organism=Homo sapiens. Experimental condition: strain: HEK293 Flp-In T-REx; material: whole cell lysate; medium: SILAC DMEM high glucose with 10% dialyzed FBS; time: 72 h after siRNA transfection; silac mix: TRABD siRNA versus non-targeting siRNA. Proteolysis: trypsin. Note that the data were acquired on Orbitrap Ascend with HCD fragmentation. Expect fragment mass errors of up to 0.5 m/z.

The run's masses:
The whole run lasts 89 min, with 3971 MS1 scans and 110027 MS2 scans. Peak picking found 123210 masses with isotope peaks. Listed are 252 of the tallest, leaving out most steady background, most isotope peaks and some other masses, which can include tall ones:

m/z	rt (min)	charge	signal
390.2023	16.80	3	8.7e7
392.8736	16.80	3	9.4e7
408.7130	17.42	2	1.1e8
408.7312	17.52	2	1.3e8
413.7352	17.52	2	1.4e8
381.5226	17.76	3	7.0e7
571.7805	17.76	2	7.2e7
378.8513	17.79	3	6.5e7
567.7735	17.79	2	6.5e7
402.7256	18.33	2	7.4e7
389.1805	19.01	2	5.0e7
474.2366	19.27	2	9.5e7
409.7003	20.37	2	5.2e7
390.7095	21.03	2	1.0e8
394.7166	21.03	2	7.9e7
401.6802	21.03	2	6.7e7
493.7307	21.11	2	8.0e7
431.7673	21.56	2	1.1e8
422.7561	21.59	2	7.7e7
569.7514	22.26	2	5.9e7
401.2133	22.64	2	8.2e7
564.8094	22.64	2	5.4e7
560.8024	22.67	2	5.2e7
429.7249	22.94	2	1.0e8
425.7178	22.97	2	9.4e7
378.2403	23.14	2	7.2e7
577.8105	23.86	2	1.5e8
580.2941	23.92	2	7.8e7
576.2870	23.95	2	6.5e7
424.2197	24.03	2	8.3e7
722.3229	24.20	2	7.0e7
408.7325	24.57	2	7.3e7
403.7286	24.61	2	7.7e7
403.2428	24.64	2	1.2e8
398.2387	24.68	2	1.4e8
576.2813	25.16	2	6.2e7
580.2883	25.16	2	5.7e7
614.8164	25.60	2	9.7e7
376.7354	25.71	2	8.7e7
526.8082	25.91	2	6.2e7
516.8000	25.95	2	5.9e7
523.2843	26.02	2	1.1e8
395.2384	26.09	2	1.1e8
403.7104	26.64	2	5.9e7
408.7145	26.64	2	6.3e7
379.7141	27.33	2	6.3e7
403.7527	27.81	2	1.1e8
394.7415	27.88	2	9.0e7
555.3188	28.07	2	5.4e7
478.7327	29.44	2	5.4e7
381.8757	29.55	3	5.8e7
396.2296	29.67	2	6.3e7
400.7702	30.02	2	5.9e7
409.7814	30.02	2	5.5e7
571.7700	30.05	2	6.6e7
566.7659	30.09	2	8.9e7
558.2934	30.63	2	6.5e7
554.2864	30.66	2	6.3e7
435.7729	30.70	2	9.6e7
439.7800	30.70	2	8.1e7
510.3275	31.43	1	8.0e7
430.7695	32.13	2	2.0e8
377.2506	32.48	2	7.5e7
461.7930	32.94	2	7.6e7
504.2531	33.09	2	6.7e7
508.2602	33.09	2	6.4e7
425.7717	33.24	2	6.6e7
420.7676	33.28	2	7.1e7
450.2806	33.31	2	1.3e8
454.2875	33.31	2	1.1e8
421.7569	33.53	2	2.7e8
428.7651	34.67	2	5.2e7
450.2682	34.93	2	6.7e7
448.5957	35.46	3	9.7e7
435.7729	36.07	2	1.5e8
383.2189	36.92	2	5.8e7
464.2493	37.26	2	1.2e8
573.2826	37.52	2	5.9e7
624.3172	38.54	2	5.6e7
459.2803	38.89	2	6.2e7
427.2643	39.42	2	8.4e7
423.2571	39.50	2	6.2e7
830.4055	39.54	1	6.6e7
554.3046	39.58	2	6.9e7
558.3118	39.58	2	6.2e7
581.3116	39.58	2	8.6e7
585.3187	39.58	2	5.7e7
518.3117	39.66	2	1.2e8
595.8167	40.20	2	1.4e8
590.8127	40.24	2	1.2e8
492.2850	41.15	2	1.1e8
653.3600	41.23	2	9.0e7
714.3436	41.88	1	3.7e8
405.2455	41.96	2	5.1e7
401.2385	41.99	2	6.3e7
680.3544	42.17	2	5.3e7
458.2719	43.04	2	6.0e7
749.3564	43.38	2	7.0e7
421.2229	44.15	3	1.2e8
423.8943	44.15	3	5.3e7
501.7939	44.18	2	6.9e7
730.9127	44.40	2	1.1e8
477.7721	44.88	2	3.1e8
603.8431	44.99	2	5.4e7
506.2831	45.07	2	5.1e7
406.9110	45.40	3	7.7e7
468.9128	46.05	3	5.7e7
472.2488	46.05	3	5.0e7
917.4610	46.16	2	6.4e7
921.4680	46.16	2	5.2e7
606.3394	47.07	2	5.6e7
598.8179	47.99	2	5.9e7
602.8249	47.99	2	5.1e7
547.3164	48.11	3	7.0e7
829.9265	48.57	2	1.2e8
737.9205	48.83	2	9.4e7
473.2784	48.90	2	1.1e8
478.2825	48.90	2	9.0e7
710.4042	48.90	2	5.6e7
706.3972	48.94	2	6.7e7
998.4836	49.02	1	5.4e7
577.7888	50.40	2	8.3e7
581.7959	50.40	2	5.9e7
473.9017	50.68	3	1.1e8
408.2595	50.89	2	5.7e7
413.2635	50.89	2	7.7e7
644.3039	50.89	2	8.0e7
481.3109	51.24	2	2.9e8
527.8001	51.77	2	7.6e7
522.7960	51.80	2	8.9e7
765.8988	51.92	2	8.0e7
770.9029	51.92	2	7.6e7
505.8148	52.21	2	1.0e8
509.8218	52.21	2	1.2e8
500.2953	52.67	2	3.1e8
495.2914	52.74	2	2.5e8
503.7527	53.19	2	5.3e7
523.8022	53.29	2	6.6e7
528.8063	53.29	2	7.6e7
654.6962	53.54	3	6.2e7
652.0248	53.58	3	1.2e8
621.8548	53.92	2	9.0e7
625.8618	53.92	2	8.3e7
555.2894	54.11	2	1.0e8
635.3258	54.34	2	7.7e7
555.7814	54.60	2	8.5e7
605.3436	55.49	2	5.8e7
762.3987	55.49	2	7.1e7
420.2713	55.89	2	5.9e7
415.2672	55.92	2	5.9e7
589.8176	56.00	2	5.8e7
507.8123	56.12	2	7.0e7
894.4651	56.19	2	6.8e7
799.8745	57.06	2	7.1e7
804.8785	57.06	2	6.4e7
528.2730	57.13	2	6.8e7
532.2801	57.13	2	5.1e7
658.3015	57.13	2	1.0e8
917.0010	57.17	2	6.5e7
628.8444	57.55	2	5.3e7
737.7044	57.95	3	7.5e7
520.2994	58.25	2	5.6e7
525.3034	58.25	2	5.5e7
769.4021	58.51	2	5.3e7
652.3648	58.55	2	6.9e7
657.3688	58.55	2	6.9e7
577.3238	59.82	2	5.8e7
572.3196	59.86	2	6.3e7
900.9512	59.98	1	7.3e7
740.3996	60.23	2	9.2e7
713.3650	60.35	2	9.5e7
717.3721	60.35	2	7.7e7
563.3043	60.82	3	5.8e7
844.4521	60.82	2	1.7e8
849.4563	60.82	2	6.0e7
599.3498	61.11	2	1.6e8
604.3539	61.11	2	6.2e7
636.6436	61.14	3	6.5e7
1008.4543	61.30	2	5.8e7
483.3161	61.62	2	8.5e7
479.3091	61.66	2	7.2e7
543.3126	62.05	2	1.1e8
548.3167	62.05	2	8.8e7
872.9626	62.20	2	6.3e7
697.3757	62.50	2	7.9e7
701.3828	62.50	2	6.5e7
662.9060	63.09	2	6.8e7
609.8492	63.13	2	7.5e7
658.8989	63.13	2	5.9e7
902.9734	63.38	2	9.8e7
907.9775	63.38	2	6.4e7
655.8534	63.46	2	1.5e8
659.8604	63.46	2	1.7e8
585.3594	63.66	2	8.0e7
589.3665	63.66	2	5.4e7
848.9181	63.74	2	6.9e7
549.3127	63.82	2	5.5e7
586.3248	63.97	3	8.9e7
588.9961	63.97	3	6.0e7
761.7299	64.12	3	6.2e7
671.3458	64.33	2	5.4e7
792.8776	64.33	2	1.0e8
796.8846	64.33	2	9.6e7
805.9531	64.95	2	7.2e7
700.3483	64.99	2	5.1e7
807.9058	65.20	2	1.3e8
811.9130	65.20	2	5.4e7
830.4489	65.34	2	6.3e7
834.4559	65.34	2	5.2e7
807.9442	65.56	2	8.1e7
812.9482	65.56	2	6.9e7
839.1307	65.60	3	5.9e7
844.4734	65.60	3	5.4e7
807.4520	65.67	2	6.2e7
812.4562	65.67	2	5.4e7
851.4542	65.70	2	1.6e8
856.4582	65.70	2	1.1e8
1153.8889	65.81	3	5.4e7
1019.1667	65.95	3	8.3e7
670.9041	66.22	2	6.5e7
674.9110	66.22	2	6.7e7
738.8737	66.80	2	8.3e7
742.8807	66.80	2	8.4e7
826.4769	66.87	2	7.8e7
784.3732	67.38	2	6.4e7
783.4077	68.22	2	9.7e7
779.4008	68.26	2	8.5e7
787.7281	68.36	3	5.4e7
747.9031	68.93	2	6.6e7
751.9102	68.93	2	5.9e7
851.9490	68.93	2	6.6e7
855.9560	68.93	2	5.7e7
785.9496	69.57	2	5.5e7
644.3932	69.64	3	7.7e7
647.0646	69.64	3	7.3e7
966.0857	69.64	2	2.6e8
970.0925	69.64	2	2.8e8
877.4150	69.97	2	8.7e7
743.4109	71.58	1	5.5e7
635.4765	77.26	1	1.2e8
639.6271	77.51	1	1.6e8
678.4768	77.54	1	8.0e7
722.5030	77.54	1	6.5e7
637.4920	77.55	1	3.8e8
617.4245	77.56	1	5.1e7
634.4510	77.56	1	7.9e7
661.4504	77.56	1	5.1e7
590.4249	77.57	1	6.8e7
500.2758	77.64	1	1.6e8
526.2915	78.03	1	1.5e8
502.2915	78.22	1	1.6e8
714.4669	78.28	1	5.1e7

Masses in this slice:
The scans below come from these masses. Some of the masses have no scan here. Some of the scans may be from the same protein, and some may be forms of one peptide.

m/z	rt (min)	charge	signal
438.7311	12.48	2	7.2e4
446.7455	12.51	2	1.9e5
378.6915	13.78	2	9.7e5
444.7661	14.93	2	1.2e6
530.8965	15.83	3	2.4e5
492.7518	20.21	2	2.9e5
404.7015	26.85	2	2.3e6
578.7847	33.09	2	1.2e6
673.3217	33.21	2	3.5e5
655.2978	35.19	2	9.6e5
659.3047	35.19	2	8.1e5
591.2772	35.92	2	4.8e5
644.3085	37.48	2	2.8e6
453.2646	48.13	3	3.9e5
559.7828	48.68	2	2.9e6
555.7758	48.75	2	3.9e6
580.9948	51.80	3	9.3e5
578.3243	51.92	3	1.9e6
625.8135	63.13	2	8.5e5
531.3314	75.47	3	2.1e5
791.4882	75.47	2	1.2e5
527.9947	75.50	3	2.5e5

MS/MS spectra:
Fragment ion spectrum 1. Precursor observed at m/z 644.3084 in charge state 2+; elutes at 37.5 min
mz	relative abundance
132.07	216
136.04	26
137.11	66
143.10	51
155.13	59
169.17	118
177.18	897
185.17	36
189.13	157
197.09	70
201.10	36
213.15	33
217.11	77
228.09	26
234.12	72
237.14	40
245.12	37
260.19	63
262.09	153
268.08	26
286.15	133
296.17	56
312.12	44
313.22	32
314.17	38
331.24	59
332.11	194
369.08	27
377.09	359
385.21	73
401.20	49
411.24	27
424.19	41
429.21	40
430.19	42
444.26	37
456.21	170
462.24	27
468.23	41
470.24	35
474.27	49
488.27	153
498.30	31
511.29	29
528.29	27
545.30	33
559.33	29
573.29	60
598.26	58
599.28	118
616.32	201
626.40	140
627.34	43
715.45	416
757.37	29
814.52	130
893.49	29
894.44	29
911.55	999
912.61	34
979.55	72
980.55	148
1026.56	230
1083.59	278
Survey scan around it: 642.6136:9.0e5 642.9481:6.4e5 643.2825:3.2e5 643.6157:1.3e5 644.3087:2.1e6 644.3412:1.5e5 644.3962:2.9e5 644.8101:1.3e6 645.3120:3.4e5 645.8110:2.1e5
Labelled peaks: 155.13 -> y1 +K(+8.01) | 488.27 -> y4 +ADM(+15.99) | 616.32 -> y5 +Q | 715.45 -> y6 +V | 814.52 -> y7 +V | 911.55 -> y8 +P | 1026.56 -> y9 +D | 262.09 -> b2 +FN | 377.09 -> b3 +D | 474.27 -> b4 +P | 573.29 -> b5 +V | 137.11 -> y1-H2O | 470.24 -> y4-H2O | 598.26 -> y5-H2O | 599.28 -> y5-NH3 | 893.49 -> y8-H2O | 245.12 -> b2-NH3 | 456.21 -> b4-H2O | 234.12 -> a2 | 545.30 -> a5 | 912.61 -> y8 13C
ID: FNDPVVQADM(+15.99)K(+8.01) [confident]
Protein: Heat shock 70 kDa protein 1-like (HSPA1L, P34931)

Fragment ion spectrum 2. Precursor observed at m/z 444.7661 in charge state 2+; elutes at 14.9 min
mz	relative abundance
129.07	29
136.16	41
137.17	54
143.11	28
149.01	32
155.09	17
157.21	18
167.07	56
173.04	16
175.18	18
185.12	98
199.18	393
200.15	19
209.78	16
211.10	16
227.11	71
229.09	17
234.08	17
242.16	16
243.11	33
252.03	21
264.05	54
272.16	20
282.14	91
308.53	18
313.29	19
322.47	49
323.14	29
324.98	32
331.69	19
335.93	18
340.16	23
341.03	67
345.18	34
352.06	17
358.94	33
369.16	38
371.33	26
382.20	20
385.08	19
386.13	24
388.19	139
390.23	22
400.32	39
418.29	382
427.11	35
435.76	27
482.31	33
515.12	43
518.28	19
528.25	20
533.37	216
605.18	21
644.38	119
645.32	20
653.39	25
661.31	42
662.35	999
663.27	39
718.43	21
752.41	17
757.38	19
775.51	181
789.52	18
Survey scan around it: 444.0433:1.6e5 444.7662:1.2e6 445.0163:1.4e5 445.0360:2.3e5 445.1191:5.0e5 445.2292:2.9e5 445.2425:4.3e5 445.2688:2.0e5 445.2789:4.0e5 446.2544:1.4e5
Labelled peaks: 185.12 -> y1 +R(+10.01) | 282.14 -> y2 +P | 418.29 -> y3 +K(+8.01) | 533.37 -> y4 +D | 662.35 -> y5 +E | 775.51 -> y6 +I | 388.19 -> y6++ | 227.11 -> b2 +LI | 167.07 -> y1-H2O | 400.32 -> y3-H2O | 644.38 -> y5-H2O | 199.18 -> a2 | 435.76 -> precursor-H2O++ | 663.27 -> y5 13C
ID: LIEDK(+8.01)PR(+10.01) [confident]
Protein: Serine/arginine-rich splicing factor 6 (SRSF6, Q13247)

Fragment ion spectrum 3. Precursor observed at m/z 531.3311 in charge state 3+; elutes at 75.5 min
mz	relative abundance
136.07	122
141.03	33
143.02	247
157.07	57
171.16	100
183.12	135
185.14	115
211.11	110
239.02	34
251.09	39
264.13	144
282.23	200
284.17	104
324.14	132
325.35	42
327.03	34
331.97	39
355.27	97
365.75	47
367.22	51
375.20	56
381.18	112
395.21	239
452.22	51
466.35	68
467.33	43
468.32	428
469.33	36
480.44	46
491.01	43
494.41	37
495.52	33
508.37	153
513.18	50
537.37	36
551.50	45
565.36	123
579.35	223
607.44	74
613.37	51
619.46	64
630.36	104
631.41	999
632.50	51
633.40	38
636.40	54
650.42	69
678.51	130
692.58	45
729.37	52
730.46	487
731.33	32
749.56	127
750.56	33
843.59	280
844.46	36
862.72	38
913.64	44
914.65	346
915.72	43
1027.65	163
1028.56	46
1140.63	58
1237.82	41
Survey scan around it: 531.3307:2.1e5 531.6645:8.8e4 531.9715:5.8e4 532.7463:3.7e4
Labelled peaks: 185.14 -> y1 +R(+10.01) | 282.23 -> y2 +P | 381.18 -> y3 +V | 468.32 -> y4 +S | 631.41 -> y5 +Y | 730.46 -> y6 +V | 365.75 -> y6++ | 843.59 -> y7 +L | 914.65 -> y8 +A | 1027.65 -> y9 +I | 1140.63 -> y10 +L | 1237.82 -> y11 +P | 619.46 -> y11++ | 171.16 -> b2 +AV | 284.17 -> b3 +L | 355.27 -> b4 +A | 452.22 -> b5 +P | 565.36 -> b6 +L | 678.51 -> b7 +I | 749.56 -> b8 +A | 375.20 -> b8++ | 862.72 -> b9 +L | 264.13 -> y2-H2O | 613.37 -> y5-H2O | 537.37 -> a6 | 136.07 -> immonium Y | 469.33 -> y4 13C | 632.50 -> y5 13C | 731.33 -> y6 13C | 750.56 -> b8 13C | 844.46 -> y7 13C | 915.72 -> y8 13C | 1028.56 -> y9 13C
ID: AVLAPLIALVYSVPR(+10.01) [confident]
Protein: Thioredoxin-related transmembrane protein 2 (TMX2, Q9Y320)

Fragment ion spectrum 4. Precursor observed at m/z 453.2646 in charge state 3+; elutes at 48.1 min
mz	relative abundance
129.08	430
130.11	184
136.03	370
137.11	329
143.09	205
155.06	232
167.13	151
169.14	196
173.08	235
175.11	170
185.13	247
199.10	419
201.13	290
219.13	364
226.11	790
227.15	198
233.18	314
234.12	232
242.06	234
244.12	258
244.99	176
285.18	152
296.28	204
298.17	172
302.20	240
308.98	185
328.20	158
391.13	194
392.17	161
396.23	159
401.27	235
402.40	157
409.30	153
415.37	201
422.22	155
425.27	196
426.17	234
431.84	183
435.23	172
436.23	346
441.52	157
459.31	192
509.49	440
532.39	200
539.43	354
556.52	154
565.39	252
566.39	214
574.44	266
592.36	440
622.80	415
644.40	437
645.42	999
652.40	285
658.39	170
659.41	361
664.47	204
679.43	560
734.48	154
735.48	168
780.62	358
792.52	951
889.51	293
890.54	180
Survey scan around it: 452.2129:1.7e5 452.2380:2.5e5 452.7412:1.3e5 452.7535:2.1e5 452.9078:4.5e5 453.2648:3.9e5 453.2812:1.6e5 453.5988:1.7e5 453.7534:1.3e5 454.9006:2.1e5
Labelled peaks: 185.13 -> y1 +R(+10.01) | 298.17 -> y2 +L | 426.17 -> y3 +Q | 539.43 -> y4 +L | 652.40 -> y5 +L | 780.62 -> y6 +Q | 391.13 -> y6++ | 459.31 -> y7++ +H | 574.44 -> y9++ +ET | 622.80 -> y10++ +P | 167.13 -> y1-H2O | 409.30 -> y3-NH3
ID: LPETHQLLQLR(+10.01) [confident]
Protein: Heme A synthase COX15 (COX15, Q7KZN9)

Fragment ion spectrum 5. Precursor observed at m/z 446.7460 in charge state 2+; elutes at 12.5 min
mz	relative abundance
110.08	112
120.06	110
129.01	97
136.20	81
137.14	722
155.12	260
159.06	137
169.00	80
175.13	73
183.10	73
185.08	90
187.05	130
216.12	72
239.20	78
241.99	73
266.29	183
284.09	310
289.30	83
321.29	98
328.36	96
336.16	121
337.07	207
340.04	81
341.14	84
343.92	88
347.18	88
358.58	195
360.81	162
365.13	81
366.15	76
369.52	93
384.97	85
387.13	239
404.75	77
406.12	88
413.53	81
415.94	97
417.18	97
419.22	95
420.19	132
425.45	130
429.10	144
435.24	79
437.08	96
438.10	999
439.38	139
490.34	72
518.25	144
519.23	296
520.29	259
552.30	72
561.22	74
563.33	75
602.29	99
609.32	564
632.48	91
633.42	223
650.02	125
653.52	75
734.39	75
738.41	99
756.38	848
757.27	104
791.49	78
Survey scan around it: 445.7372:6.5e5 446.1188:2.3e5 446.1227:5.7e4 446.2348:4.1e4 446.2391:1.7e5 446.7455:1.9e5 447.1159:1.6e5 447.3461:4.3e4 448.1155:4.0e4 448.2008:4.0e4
Labelled peaks: 155.12 -> y1 +K(+8.01) | 609.32 -> y6 | 756.38 -> y7 +F | 738.41 -> b7 | 137.14 -> y1-H2O | 420.19 -> y4-H2O | 284.09 -> y2 or b2 | 341.14 -> y3 or b3 | 120.06 -> immonium F | 757.27 -> y7 13C
ID: K(+8.01)FGNPGEK(+8.01) [confident]
Protein: Probable ATP-dependent RNA helicase DDX5 (DDX5, P17844)

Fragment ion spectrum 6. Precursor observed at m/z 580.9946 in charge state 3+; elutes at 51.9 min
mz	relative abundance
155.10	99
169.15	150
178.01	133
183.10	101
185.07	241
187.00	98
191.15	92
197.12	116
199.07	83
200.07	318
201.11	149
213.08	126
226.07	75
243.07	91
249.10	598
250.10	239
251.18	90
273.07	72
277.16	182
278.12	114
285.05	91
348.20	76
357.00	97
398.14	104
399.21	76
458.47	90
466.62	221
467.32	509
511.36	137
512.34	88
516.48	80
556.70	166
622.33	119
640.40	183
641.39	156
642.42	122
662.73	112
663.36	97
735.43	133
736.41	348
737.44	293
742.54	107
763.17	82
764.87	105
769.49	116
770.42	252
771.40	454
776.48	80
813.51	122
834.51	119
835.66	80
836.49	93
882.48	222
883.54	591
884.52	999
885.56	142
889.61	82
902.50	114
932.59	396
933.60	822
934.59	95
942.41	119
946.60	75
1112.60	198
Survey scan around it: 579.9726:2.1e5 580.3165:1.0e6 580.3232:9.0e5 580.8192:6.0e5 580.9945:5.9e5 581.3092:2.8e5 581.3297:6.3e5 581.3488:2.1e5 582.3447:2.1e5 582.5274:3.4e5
Labelled peaks: none
ID: unknown

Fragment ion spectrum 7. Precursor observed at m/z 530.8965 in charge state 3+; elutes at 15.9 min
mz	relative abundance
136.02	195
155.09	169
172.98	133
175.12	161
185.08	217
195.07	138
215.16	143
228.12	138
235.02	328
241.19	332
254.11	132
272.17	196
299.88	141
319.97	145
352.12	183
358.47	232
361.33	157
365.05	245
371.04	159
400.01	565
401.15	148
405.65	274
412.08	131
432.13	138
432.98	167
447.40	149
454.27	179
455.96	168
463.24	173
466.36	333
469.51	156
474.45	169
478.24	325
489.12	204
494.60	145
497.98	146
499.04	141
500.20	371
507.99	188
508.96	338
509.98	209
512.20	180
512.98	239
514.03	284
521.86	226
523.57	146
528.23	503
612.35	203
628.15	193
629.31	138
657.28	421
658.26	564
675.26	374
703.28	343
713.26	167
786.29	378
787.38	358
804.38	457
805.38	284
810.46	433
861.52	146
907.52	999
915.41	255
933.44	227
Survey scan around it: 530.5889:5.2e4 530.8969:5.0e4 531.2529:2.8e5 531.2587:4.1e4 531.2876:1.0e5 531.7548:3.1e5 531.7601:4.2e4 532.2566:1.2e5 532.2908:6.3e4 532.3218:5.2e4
Labelled peaks: 185.08 -> y1 +R(+10.01) | 272.17 -> y2 +S | 658.26 -> y5 +EEQ | 675.26 -> b5 | 804.38 -> b6 +E | 933.44 -> b7 +E | 254.11 -> y2-H2O | 512.20 -> y4-NH3 | 528.23 -> b4-H2O | 657.28 -> b5-H2O | 915.41 -> b7-H2O | 136.02 -> immonium Y | 805.38 -> b6 13C
ID: ESR(+10.01)YEEEEEQSR(+10.01) [confident]
Protein: FACT complex subunit SPT16 (SUPT16H, Q9Y5B9)

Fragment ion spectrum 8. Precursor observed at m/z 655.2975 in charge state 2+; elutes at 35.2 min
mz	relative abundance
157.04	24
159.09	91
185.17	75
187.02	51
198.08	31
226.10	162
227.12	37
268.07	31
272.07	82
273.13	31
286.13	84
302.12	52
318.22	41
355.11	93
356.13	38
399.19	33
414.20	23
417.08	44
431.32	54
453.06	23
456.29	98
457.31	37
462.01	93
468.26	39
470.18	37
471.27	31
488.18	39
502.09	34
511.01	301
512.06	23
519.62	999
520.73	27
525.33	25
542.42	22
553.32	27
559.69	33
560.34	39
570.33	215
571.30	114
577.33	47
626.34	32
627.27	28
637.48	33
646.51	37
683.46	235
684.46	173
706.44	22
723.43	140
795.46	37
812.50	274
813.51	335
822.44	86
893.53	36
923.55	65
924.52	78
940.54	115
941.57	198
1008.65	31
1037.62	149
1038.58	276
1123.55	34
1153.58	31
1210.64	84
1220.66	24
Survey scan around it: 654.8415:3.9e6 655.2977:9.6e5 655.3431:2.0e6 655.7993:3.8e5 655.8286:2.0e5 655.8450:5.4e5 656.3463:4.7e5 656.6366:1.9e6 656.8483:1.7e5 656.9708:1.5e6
Labelled peaks: 318.22 -> y3 +NGK | 431.32 -> y4 +L | 560.34 -> y5 +E | 723.43 -> y6 +Y | 822.44 -> y7 +V | 893.53 -> y8 +A | 1008.65 -> y9 +D | 1123.55 -> y10 +D | 302.12 -> b3 +DAD | 417.08 -> b4 +D | 488.18 -> b5 +A | 414.20 -> y4-NH3 | 542.42 -> y5-H2O | 706.44 -> y6-NH3 | 399.19 -> b4-H2O | 470.18 -> b5-H2O | 159.09 -> a2
ID: DADDAVYELNGK [probable]
Protein: Serine/arginine-rich splicing factor 6 (SRSF6, Q13247) (or a close relative)

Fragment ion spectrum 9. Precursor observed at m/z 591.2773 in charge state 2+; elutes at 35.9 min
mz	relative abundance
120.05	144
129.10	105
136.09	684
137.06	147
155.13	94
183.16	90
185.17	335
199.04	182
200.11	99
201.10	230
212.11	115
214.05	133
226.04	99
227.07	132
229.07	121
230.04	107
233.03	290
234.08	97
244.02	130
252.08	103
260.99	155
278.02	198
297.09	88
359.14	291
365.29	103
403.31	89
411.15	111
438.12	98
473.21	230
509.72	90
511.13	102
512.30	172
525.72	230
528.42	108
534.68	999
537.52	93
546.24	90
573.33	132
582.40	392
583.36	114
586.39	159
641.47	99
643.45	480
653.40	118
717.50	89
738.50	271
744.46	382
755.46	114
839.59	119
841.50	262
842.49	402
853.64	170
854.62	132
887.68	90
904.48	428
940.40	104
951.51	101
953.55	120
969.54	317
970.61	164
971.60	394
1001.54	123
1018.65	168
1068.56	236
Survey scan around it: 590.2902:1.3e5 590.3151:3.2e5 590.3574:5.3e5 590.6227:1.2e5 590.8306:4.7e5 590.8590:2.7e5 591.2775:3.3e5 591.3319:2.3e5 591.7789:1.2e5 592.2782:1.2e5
Labelled peaks: 155.13 -> y1 +K(+8.01) | 212.11 -> y2 +G | 359.14 -> y3 +F | 473.21 -> y4 +N | 586.39 -> y5 +L | 643.45 -> y6 +G | 744.46 -> y7 +T | 904.48 -> y8 +C(+57.02) | 1018.65 -> y9 +N | 278.02 -> b2 +YN | 438.12 -> b3 +C(+57.02) | 1001.54 -> y9-NH3 | 260.99 -> b2-NH3 | 582.40 -> precursor-H2O++ | 120.05 -> immonium F
ID: YNC(+57.02)TGLNFGK(+8.01) [confident]
Protein: Thioredoxin-related transmembrane protein 2 (TMX2, Q9Y320)

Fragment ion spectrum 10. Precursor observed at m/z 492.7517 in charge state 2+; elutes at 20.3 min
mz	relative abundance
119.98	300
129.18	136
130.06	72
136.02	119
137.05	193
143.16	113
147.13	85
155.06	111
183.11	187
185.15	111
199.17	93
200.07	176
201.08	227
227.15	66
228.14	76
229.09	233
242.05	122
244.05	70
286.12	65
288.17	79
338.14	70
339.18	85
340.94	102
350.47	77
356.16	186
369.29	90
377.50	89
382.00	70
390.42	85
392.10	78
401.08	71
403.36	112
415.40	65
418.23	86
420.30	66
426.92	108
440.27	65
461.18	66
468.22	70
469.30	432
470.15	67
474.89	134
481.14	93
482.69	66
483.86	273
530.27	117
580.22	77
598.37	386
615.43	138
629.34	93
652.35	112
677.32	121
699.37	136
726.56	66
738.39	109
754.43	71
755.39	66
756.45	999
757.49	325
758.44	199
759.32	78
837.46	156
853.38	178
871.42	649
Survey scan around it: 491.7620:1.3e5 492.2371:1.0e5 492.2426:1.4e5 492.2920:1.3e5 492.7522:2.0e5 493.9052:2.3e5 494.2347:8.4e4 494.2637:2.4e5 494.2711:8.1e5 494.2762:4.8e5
Labelled peaks: 185.15 -> y1 +R(+10.01) | 242.05 -> y2 +G | 356.16 -> y3 +N | 469.30 -> y4 +I | 598.37 -> y5 +E | 699.37 -> y6 +T | 756.45 -> y7 +G | 871.42 -> y8 +D | 229.09 -> b2 +LD | 286.12 -> b3 +G | 629.34 -> b6 +TEI | 338.14 -> y3-H2O | 339.18 -> y3-NH3 | 580.22 -> y5-H2O | 738.39 -> y7-H2O | 853.38 -> y8-H2O | 201.08 -> a2 | 483.86 -> precursor-H2O++ | 470.15 -> y4 13C | 757.49 -> y7 13C
ID: LDGTEINGR(+10.01) [confident]
Protein: Serine/arginine-rich splicing factor 6 (SRSF6, Q13247)

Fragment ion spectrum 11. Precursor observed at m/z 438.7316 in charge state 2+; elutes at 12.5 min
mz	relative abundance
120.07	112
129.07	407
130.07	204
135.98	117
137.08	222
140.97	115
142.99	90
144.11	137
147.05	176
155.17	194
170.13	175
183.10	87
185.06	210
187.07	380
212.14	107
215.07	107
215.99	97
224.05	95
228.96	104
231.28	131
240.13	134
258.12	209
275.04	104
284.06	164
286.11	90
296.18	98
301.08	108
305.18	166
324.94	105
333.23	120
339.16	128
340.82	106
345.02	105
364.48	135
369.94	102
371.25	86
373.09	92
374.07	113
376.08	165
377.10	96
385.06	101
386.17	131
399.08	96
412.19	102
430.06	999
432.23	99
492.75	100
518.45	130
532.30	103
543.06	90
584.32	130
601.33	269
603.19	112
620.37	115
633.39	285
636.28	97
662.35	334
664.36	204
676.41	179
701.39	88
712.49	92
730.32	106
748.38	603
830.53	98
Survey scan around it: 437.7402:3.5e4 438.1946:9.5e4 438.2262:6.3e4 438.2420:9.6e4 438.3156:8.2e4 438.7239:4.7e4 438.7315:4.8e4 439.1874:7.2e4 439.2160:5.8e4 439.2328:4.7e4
Labelled peaks: 147.05 -> y1 +K | 748.38 -> y7 | 730.32 -> b7 | 129.07 -> y1-H2O | 412.19 -> y4-H2O | 305.18 -> a3 | 258.12 -> y2-H2O or b2-H2O | 333.23 -> y3 or b3 | 584.32 -> b6-NH3 or y6-NH3 | 601.33 -> y6 or b6 | 430.06 -> precursor-H2O++ | 120.07 -> immonium F
ID: KFGNPGEK [confident]
Protein: Probable ATP-dependent RNA helicase DDX5 (DDX5, P17844)

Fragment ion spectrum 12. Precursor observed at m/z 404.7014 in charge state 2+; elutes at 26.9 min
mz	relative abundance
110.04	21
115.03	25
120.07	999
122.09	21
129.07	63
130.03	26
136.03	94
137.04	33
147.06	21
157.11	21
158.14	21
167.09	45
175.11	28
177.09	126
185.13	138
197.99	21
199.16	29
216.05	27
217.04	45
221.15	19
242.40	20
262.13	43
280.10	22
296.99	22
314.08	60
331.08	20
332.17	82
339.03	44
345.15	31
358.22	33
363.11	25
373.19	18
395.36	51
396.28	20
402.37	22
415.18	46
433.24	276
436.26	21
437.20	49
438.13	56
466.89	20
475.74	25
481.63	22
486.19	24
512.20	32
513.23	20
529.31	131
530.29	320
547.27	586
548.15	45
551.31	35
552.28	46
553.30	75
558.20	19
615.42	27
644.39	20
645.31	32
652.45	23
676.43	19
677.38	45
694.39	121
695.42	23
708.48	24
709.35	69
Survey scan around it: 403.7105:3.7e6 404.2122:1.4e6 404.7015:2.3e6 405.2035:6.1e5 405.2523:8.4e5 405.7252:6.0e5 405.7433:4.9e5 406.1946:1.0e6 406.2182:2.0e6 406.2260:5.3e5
Labelled peaks: 185.13 -> y1 +R(+10.01) | 332.17 -> y2 +F | 433.24 -> y3 +T | 547.27 -> y4 +N | 694.39 -> y5 +F | 115.03 -> b2 +GG | 262.13 -> b3 +F | 167.09 -> y1-H2O | 529.31 -> y4-H2O | 530.29 -> y4-NH3 | 358.22 -> b4-H2O | 120.07 -> immonium F | 548.15 -> y4 13C | 695.42 -> y5 13C
ID: GGFNTFR(+10.01) [confident]
Protein: Probable ATP-dependent RNA helicase DDX5 (DDX5, P17844)

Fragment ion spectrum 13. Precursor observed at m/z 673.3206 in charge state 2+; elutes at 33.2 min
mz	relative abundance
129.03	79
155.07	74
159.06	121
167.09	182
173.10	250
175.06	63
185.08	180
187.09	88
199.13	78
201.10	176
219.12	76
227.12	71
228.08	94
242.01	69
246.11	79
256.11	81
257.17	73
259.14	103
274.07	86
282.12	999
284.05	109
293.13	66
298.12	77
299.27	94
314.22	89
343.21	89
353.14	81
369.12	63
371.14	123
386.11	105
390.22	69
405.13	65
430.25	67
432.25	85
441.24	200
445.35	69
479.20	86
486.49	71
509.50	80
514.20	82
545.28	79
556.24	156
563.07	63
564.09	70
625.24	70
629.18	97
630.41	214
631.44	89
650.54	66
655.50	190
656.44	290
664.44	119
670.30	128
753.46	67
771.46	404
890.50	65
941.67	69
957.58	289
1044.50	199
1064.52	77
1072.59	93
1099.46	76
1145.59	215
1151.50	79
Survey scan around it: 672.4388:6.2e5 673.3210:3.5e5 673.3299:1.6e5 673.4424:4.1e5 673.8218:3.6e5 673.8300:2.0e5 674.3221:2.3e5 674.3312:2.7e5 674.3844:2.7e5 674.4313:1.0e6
Labelled peaks: 185.08 -> y1 +R(+10.01) | 256.11 -> y2 +A | 441.24 -> y4 +QG | 556.24 -> y5 +D | 670.30 -> y6 +N | 771.46 -> y7 +T | 386.11 -> y7++ | 957.58 -> y8 +W | 479.20 -> y8++ | 1044.50 -> y9 +S | 1145.59 -> y10 +T | 201.10 -> b2 +SL | 167.09 -> y1-H2O | 753.46 -> y7-H2O | 371.14 -> b4-H2O | 173.10 -> a2 | 274.07 -> a3 | 664.44 -> precursor-H2O++ | 159.06 -> immonium W
ID: SLTSWTNDQGAR(+10.01) [confident]
Protein: Zinc finger CCCH-type antiviral protein 1 (ZC3HAV1, Q7Z2W4)

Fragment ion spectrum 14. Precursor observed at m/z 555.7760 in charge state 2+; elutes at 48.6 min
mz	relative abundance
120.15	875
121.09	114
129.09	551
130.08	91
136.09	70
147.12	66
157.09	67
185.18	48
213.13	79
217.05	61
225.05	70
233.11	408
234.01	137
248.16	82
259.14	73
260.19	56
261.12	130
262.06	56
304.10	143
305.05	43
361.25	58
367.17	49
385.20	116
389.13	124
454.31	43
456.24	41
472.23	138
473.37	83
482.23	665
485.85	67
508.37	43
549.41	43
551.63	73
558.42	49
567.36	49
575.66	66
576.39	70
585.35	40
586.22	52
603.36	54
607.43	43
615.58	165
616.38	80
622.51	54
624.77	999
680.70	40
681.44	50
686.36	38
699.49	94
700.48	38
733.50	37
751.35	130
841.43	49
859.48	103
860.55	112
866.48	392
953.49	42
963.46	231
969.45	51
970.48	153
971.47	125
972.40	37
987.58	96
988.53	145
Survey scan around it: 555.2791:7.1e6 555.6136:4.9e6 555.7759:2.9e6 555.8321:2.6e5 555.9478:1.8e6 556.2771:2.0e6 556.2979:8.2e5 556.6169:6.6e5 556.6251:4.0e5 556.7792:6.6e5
Labelled peaks: 147.12 -> y1 +K | 361.25 -> y3 +TL | 508.37 -> y4 +F | 622.51 -> y5 +N | 751.35 -> y6 +E | 866.48 -> y7 +D | 963.46 -> y8 +P | 482.23 -> y8++ | 603.36 -> b5 | 129.09 -> y1-H2O | 585.35 -> b5-H2O | 586.22 -> b5-NH3 | 217.05 -> a2
ID: FPDENFTLK [confident]
Protein: Peptidyl-prolyl cis-trans isomerase F, mitochondrial (PPIF, P30405)

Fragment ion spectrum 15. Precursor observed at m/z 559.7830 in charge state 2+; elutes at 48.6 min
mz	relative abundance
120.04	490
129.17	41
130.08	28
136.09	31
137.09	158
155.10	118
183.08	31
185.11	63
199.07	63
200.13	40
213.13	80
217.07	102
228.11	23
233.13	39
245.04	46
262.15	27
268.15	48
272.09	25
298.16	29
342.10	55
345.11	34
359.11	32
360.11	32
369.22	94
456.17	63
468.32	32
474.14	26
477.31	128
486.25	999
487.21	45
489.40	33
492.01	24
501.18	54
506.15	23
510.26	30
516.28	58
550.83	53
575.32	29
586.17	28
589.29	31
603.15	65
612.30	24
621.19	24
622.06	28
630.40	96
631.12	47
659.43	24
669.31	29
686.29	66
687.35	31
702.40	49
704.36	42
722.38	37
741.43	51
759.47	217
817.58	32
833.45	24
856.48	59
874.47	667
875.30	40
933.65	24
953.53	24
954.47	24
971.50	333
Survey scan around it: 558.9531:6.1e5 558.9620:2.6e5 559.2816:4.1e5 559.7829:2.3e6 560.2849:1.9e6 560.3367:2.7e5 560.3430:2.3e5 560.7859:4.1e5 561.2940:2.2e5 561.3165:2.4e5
Against scan 14, the neutral mass is about 8.01 Da heavier. The peaks in common include scan 14's b5. Moved by the same mass: that scan's y1 to 155.10, y3 to 369.22, y4 to 516.28, y5 to 630.40, y6 to 759.47.
Labelled peaks: 155.10 -> y1 +K(+8.01) | 268.15 -> y2 +L | 369.22 -> y3 +T | 516.28 -> y4 +F | 630.40 -> y5 +N | 759.47 -> y6 +E | 874.47 -> y7 +D | 971.50 -> y8 +P | 486.25 -> y8++ | 245.04 -> b2 +FP | 603.15 -> b5 +DEN | 137.09 -> y1-H2O | 612.30 -> y5-H2O | 741.43 -> y6-H2O | 856.48 -> y7-H2O | 953.53 -> y8-H2O | 954.47 -> y8-NH3 | 477.31 -> y8-H2O++ | 342.10 -> b3-H2O | 586.17 -> b5-NH3 | 217.07 -> a2 | 875.30 -> y7 13C
ID: FPDENFTLK(+8.01) [confident]
Protein: Peptidyl-prolyl cis-trans isomerase F, mitochondrial (PPIF, P30405)

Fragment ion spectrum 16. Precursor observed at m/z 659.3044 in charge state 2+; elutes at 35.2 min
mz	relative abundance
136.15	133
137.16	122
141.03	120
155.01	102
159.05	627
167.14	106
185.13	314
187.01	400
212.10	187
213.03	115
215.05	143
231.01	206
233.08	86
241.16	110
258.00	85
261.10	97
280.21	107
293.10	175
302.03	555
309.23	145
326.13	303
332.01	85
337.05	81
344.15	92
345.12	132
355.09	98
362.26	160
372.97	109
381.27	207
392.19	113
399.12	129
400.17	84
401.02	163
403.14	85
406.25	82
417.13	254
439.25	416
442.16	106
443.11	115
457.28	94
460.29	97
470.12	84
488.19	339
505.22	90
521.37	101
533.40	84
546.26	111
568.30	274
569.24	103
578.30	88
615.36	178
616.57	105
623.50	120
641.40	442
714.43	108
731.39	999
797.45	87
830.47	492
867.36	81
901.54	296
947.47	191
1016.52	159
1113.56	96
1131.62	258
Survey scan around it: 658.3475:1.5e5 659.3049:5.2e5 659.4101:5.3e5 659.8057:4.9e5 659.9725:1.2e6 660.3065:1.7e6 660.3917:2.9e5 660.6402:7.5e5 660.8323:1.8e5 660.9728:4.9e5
Compared with scan 8, the neutral mass is about 8.01 Da heavier. The peaks in common include scan 8's b3, b4 and b5. Shifted by that mass: that scan's y3 to 326.13, y4 to 439.25, y5 to 568.30, y6 to 731.39, y7 to 830.47.
Labelled peaks: 155.01 -> y1 +K(+8.01) | 212.10 -> y2 +G | 326.13 -> y3 +N | 439.25 -> y4 +L | 568.30 -> y5 +E | 731.39 -> y6 +Y | 830.47 -> y7 +V | 901.54 -> y8 +A | 1016.52 -> y9 +D | 1131.62 -> y10 +D | 187.01 -> b2 +DA | 302.03 -> b3 +D | 417.13 -> b4 +D | 488.19 -> b5 +A | 1113.56 -> y10-H2O | 399.12 -> b4-H2O | 470.12 -> b5-H2O | 159.05 -> a2 | 136.15 -> immonium Y
ID: DADDAVYELNGK(+8.01) [confident]
Protein: Serine/arginine-rich splicing factor 6 (SRSF6, Q13247) (or a close relative)

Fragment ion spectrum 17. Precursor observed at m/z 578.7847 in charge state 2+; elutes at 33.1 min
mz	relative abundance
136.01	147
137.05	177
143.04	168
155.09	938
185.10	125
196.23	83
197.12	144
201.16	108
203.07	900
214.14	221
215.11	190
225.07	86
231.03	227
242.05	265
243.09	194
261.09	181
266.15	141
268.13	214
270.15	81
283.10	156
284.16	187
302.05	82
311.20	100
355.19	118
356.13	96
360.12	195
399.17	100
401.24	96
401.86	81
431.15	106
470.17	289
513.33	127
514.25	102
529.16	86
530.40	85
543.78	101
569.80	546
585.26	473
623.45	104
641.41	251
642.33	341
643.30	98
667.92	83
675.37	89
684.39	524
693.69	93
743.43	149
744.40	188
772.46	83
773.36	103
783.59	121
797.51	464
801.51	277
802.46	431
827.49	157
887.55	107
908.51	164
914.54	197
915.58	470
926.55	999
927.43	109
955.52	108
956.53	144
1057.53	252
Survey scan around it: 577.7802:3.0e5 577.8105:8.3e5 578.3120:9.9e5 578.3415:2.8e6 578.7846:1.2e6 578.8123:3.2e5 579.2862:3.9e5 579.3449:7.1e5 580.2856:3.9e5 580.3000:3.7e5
Labelled peaks: 155.09 -> y1 +K(+8.01) | 284.16 -> y2 +E | 399.17 -> y3 +D | 470.17 -> y4 +A | 585.26 -> y5 +D | 684.39 -> y6 +V | 797.51 -> y7 +I | 926.55 -> y8 +E | 1057.53 -> y9 +M | 231.03 -> b2 +VM | 360.12 -> b3 +E | 137.05 -> y1-H2O | 266.15 -> y2-H2O | 203.07 -> a2 | 569.80 -> precursor-H2O++ | 927.43 -> y8 13C
ID: VMEIVDADEK(+8.01) [confident]
Protein: FACT complex subunit SPT16 (SUPT16H, Q9Y5B9)

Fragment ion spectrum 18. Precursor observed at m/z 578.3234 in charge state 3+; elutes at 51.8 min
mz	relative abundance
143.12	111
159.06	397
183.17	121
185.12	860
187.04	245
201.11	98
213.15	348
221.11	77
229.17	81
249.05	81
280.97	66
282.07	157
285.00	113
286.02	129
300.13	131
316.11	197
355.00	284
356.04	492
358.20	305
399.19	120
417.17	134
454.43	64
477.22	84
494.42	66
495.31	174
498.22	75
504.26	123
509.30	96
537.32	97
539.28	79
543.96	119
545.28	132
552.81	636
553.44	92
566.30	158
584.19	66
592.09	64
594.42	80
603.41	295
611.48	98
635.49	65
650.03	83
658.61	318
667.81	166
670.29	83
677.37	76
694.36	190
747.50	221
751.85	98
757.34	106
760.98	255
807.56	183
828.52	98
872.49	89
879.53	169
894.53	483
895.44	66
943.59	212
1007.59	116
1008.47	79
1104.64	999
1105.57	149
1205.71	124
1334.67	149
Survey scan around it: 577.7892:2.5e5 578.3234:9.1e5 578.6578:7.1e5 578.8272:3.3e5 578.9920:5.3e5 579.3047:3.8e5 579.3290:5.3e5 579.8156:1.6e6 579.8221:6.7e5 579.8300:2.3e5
Labelled peaks: 358.20 -> y3 +PNK | 495.31 -> y4 +H | 566.30 -> y5 +A | 694.36 -> y6 +Q | 807.56 -> y7 +I | 894.53 -> y8 +S | 1007.59 -> y9 +L | 504.26 -> y9++ | 1104.64 -> y10 +P | 552.81 -> y10++ | 1205.71 -> y11 +T | 603.41 -> y11++ | 1334.67 -> y12 +E | 667.81 -> y12++ | 760.98 -> y14++ +SV | 213.15 -> b2 +VL | 300.13 -> b3 +S | 399.19 -> b4 +V | 584.19 -> b11++ | 477.22 -> y4-H2O | 677.37 -> y6-NH3 | 543.96 -> y10-H2O++ | 594.42 -> y11-H2O++ | 751.85 -> y14-H2O++ | 185.12 -> a2 | 895.44 -> y8 13C | 1008.47 -> y9 13C | 1105.57 -> y10 13C
ID: VLSVETPLSIQAHPNK [confident]
Protein: Mannose-6-phosphate isomerase (MPI, P34949)

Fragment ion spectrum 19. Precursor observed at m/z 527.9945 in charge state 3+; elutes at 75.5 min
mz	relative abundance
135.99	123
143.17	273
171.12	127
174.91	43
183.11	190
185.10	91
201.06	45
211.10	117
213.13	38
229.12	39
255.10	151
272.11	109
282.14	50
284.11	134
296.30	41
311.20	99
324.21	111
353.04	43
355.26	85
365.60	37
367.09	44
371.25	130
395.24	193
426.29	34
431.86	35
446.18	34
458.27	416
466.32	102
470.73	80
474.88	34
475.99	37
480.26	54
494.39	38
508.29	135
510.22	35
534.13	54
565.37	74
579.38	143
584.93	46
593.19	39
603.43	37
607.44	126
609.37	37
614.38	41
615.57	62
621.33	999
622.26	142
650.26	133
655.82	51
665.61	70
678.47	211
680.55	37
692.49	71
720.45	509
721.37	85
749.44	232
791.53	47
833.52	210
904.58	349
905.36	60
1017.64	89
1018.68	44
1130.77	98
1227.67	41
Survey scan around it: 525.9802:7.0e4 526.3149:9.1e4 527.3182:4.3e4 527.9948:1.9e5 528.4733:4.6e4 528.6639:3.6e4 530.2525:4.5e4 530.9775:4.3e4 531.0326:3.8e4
Against scan 3, this peptide measures about 10.01 Da lighter. Shared peaks include that scan's b2, b3, b4, b6, b7 and b8. Shifted by that mass: scan 3's y2 to 272.11, y3 to 371.25, y4 to 458.27, y5 to 621.33, y6 to 720.45.
Labelled peaks: 272.11 -> y2 +PR | 371.25 -> y3 +V | 458.27 -> y4 +S | 621.33 -> y5 +Y | 311.20 -> y5++ | 720.45 -> y6 +V | 833.52 -> y7 +L | 904.58 -> y8 +A | 1017.64 -> y9 +I | 1130.77 -> y10 +L | 1227.67 -> y11 +P | 614.38 -> y11++ | 650.26 -> y12++ +A | 171.12 -> b2 +AV | 284.11 -> b3 +L | 355.26 -> b4 +A | 565.37 -> b6 +PL | 678.47 -> b7 +I | 749.44 -> b8 +A | 431.86 -> b9++ +L | 655.82 -> b13++ | 255.10 -> y2-NH3 | 143.17 -> a2 | 135.99 -> immonium Y | 622.26 -> y5 13C | 721.37 -> y6 13C | 1018.68 -> y9 13C
ID: AVLAPLIALVYSVPR [confident]
Protein: Thioredoxin-related transmembrane protein 2 (TMX2, Q9Y320)

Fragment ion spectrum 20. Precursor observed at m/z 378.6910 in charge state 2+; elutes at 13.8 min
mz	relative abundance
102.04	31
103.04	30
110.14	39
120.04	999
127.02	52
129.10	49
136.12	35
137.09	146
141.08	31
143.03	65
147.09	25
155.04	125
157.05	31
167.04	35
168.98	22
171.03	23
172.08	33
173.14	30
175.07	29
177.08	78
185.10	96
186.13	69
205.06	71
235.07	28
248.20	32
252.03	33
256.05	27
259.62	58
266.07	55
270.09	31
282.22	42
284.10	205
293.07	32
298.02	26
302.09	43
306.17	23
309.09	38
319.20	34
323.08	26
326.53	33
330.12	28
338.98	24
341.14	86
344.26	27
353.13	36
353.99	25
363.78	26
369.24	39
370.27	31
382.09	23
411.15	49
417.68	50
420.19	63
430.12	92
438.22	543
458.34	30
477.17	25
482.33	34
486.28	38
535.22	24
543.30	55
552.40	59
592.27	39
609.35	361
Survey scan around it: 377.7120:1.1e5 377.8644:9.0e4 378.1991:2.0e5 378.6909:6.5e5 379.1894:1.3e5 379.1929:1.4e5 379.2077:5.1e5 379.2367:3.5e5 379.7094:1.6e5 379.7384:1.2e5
Labelled peaks: 155.04 -> y1 +K(+8.01) | 284.10 -> y2 +E | 341.14 -> y3 +G | 438.22 -> y4 +P | 609.35 -> y6 +GN | 205.06 -> b2 +FG | 319.20 -> b3 +N | 137.09 -> y1-H2O | 420.19 -> y4-H2O | 535.22 -> y5-NH3 | 592.27 -> y6-NH3 | 302.09 -> b3-NH3 | 177.08 -> a2
ID: FGNPGEK(+8.01) [confident]
Protein: Probable ATP-dependent RNA helicase DDX5 (DDX5, P17844)

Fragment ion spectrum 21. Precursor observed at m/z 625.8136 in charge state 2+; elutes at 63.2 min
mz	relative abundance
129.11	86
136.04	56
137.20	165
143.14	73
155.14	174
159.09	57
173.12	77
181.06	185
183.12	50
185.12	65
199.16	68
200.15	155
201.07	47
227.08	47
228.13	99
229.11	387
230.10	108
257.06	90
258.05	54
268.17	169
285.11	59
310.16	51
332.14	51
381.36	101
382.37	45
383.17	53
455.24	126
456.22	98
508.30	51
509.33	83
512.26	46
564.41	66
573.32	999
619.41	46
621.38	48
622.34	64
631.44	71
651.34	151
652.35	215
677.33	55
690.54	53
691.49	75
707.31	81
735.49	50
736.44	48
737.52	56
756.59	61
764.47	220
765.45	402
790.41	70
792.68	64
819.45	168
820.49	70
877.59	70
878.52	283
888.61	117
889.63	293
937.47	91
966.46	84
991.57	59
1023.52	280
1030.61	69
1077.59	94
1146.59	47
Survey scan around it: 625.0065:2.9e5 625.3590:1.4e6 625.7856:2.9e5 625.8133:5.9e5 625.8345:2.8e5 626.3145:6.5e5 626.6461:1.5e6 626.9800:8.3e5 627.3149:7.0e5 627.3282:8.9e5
Labelled peaks: 185.12 -> y1 +R(+10.01) | 332.14 -> y2 +F | 631.44 -> y5 +GIE | 819.45 -> y7 +GM | 966.46 -> y8 +F | 1023.52 -> y9 +G | 512.26 -> y9++ | 228.13 -> b2 +NL | 285.11 -> b3 +G | 677.33 -> b7 | 790.41 -> b8 +I | 268.17 -> b3-NH3 | 200.15 -> a2 | 257.06 -> a3 | 820.49 -> y7 13C
ID: NLGFGMGIEFR(+10.01) [confident]
Protein: FACT complex subunit SPT16 (SUPT16H, Q9Y5B9)

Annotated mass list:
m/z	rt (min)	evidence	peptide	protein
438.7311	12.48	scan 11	KFGNPGEK	DDX5
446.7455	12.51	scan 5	K(+8.01)FGNPGEK(+8.01)	DDX5
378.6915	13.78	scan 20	FGNPGEK(+8.01)	DDX5
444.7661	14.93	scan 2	LIEDK(+8.01)PR(+10.01)	SRSF6
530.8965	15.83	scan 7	ESR(+10.01)YEEEEEQSR(+10.01)	SUPT16H
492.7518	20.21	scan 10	LDGTEINGR(+10.01)	SRSF6
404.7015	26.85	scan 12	GGFNTFR(+10.01)	DDX5
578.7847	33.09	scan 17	VMEIVDADEK(+8.01)	SUPT16H
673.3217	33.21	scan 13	SLTSWTNDQGAR(+10.01)	ZC3HAV1
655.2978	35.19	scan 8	DADDAVYELNGK	SRSF6 (or a close relative)
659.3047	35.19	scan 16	DADDAVYELNGK(+8.01)	SRSF6 (or a close relative)
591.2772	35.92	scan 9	YNC(+57.02)TGLNFGK(+8.01)	TMX2
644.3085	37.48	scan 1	FNDPVVQADM(+15.99)K(+8.01)	HSPA1L
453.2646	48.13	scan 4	LPETHQLLQLR(+10.01)	COX15
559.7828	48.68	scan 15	FPDENFTLK(+8.01)	PPIF
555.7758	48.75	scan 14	FPDENFTLK	PPIF
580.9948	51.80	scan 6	no label	-
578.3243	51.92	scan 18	VLSVETPLSIQAHPNK	MPI
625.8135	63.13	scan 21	NLGFGMGIEFR(+10.01)	SUPT16H
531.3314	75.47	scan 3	AVLAPLIALVYSVPR(+10.01)	TMX2
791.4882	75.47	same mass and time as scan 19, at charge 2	AVLAPLIALVYSVPR	TMX2
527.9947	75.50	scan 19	AVLAPLIALVYSVPR	TMX2

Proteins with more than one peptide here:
- Scans 2, 8, 10 and 16: 3 peptides of Serine/arginine-rich splicing factor 6 (SRSF6, Q13247). These scans cover residues 47-58, 166-174 and 178-184 of its 344 residues. 1 of the peptides could also come from a close relative.
- Scans 3, 9 and 19: 2 peptides of Thioredoxin-related transmembrane protein 2 (TMX2, Q9Y320). These scans cover residues 2-16 and 184-193 of its 296 residues.
- Scans 5, 11, 12 and 20: 3 peptides of Probable ATP-dependent RNA helicase DDX5 (DDX5, P17844). These scans cover residues 33-40 and 503-509 of its 614 residues.
- Scans 7, 17 and 21: 3 peptides of FACT complex subunit SPT16 (SUPT16H, Q9Y5B9). These scans cover residues 202-211, 347-357 and 1003-1014 of its 1047 residues.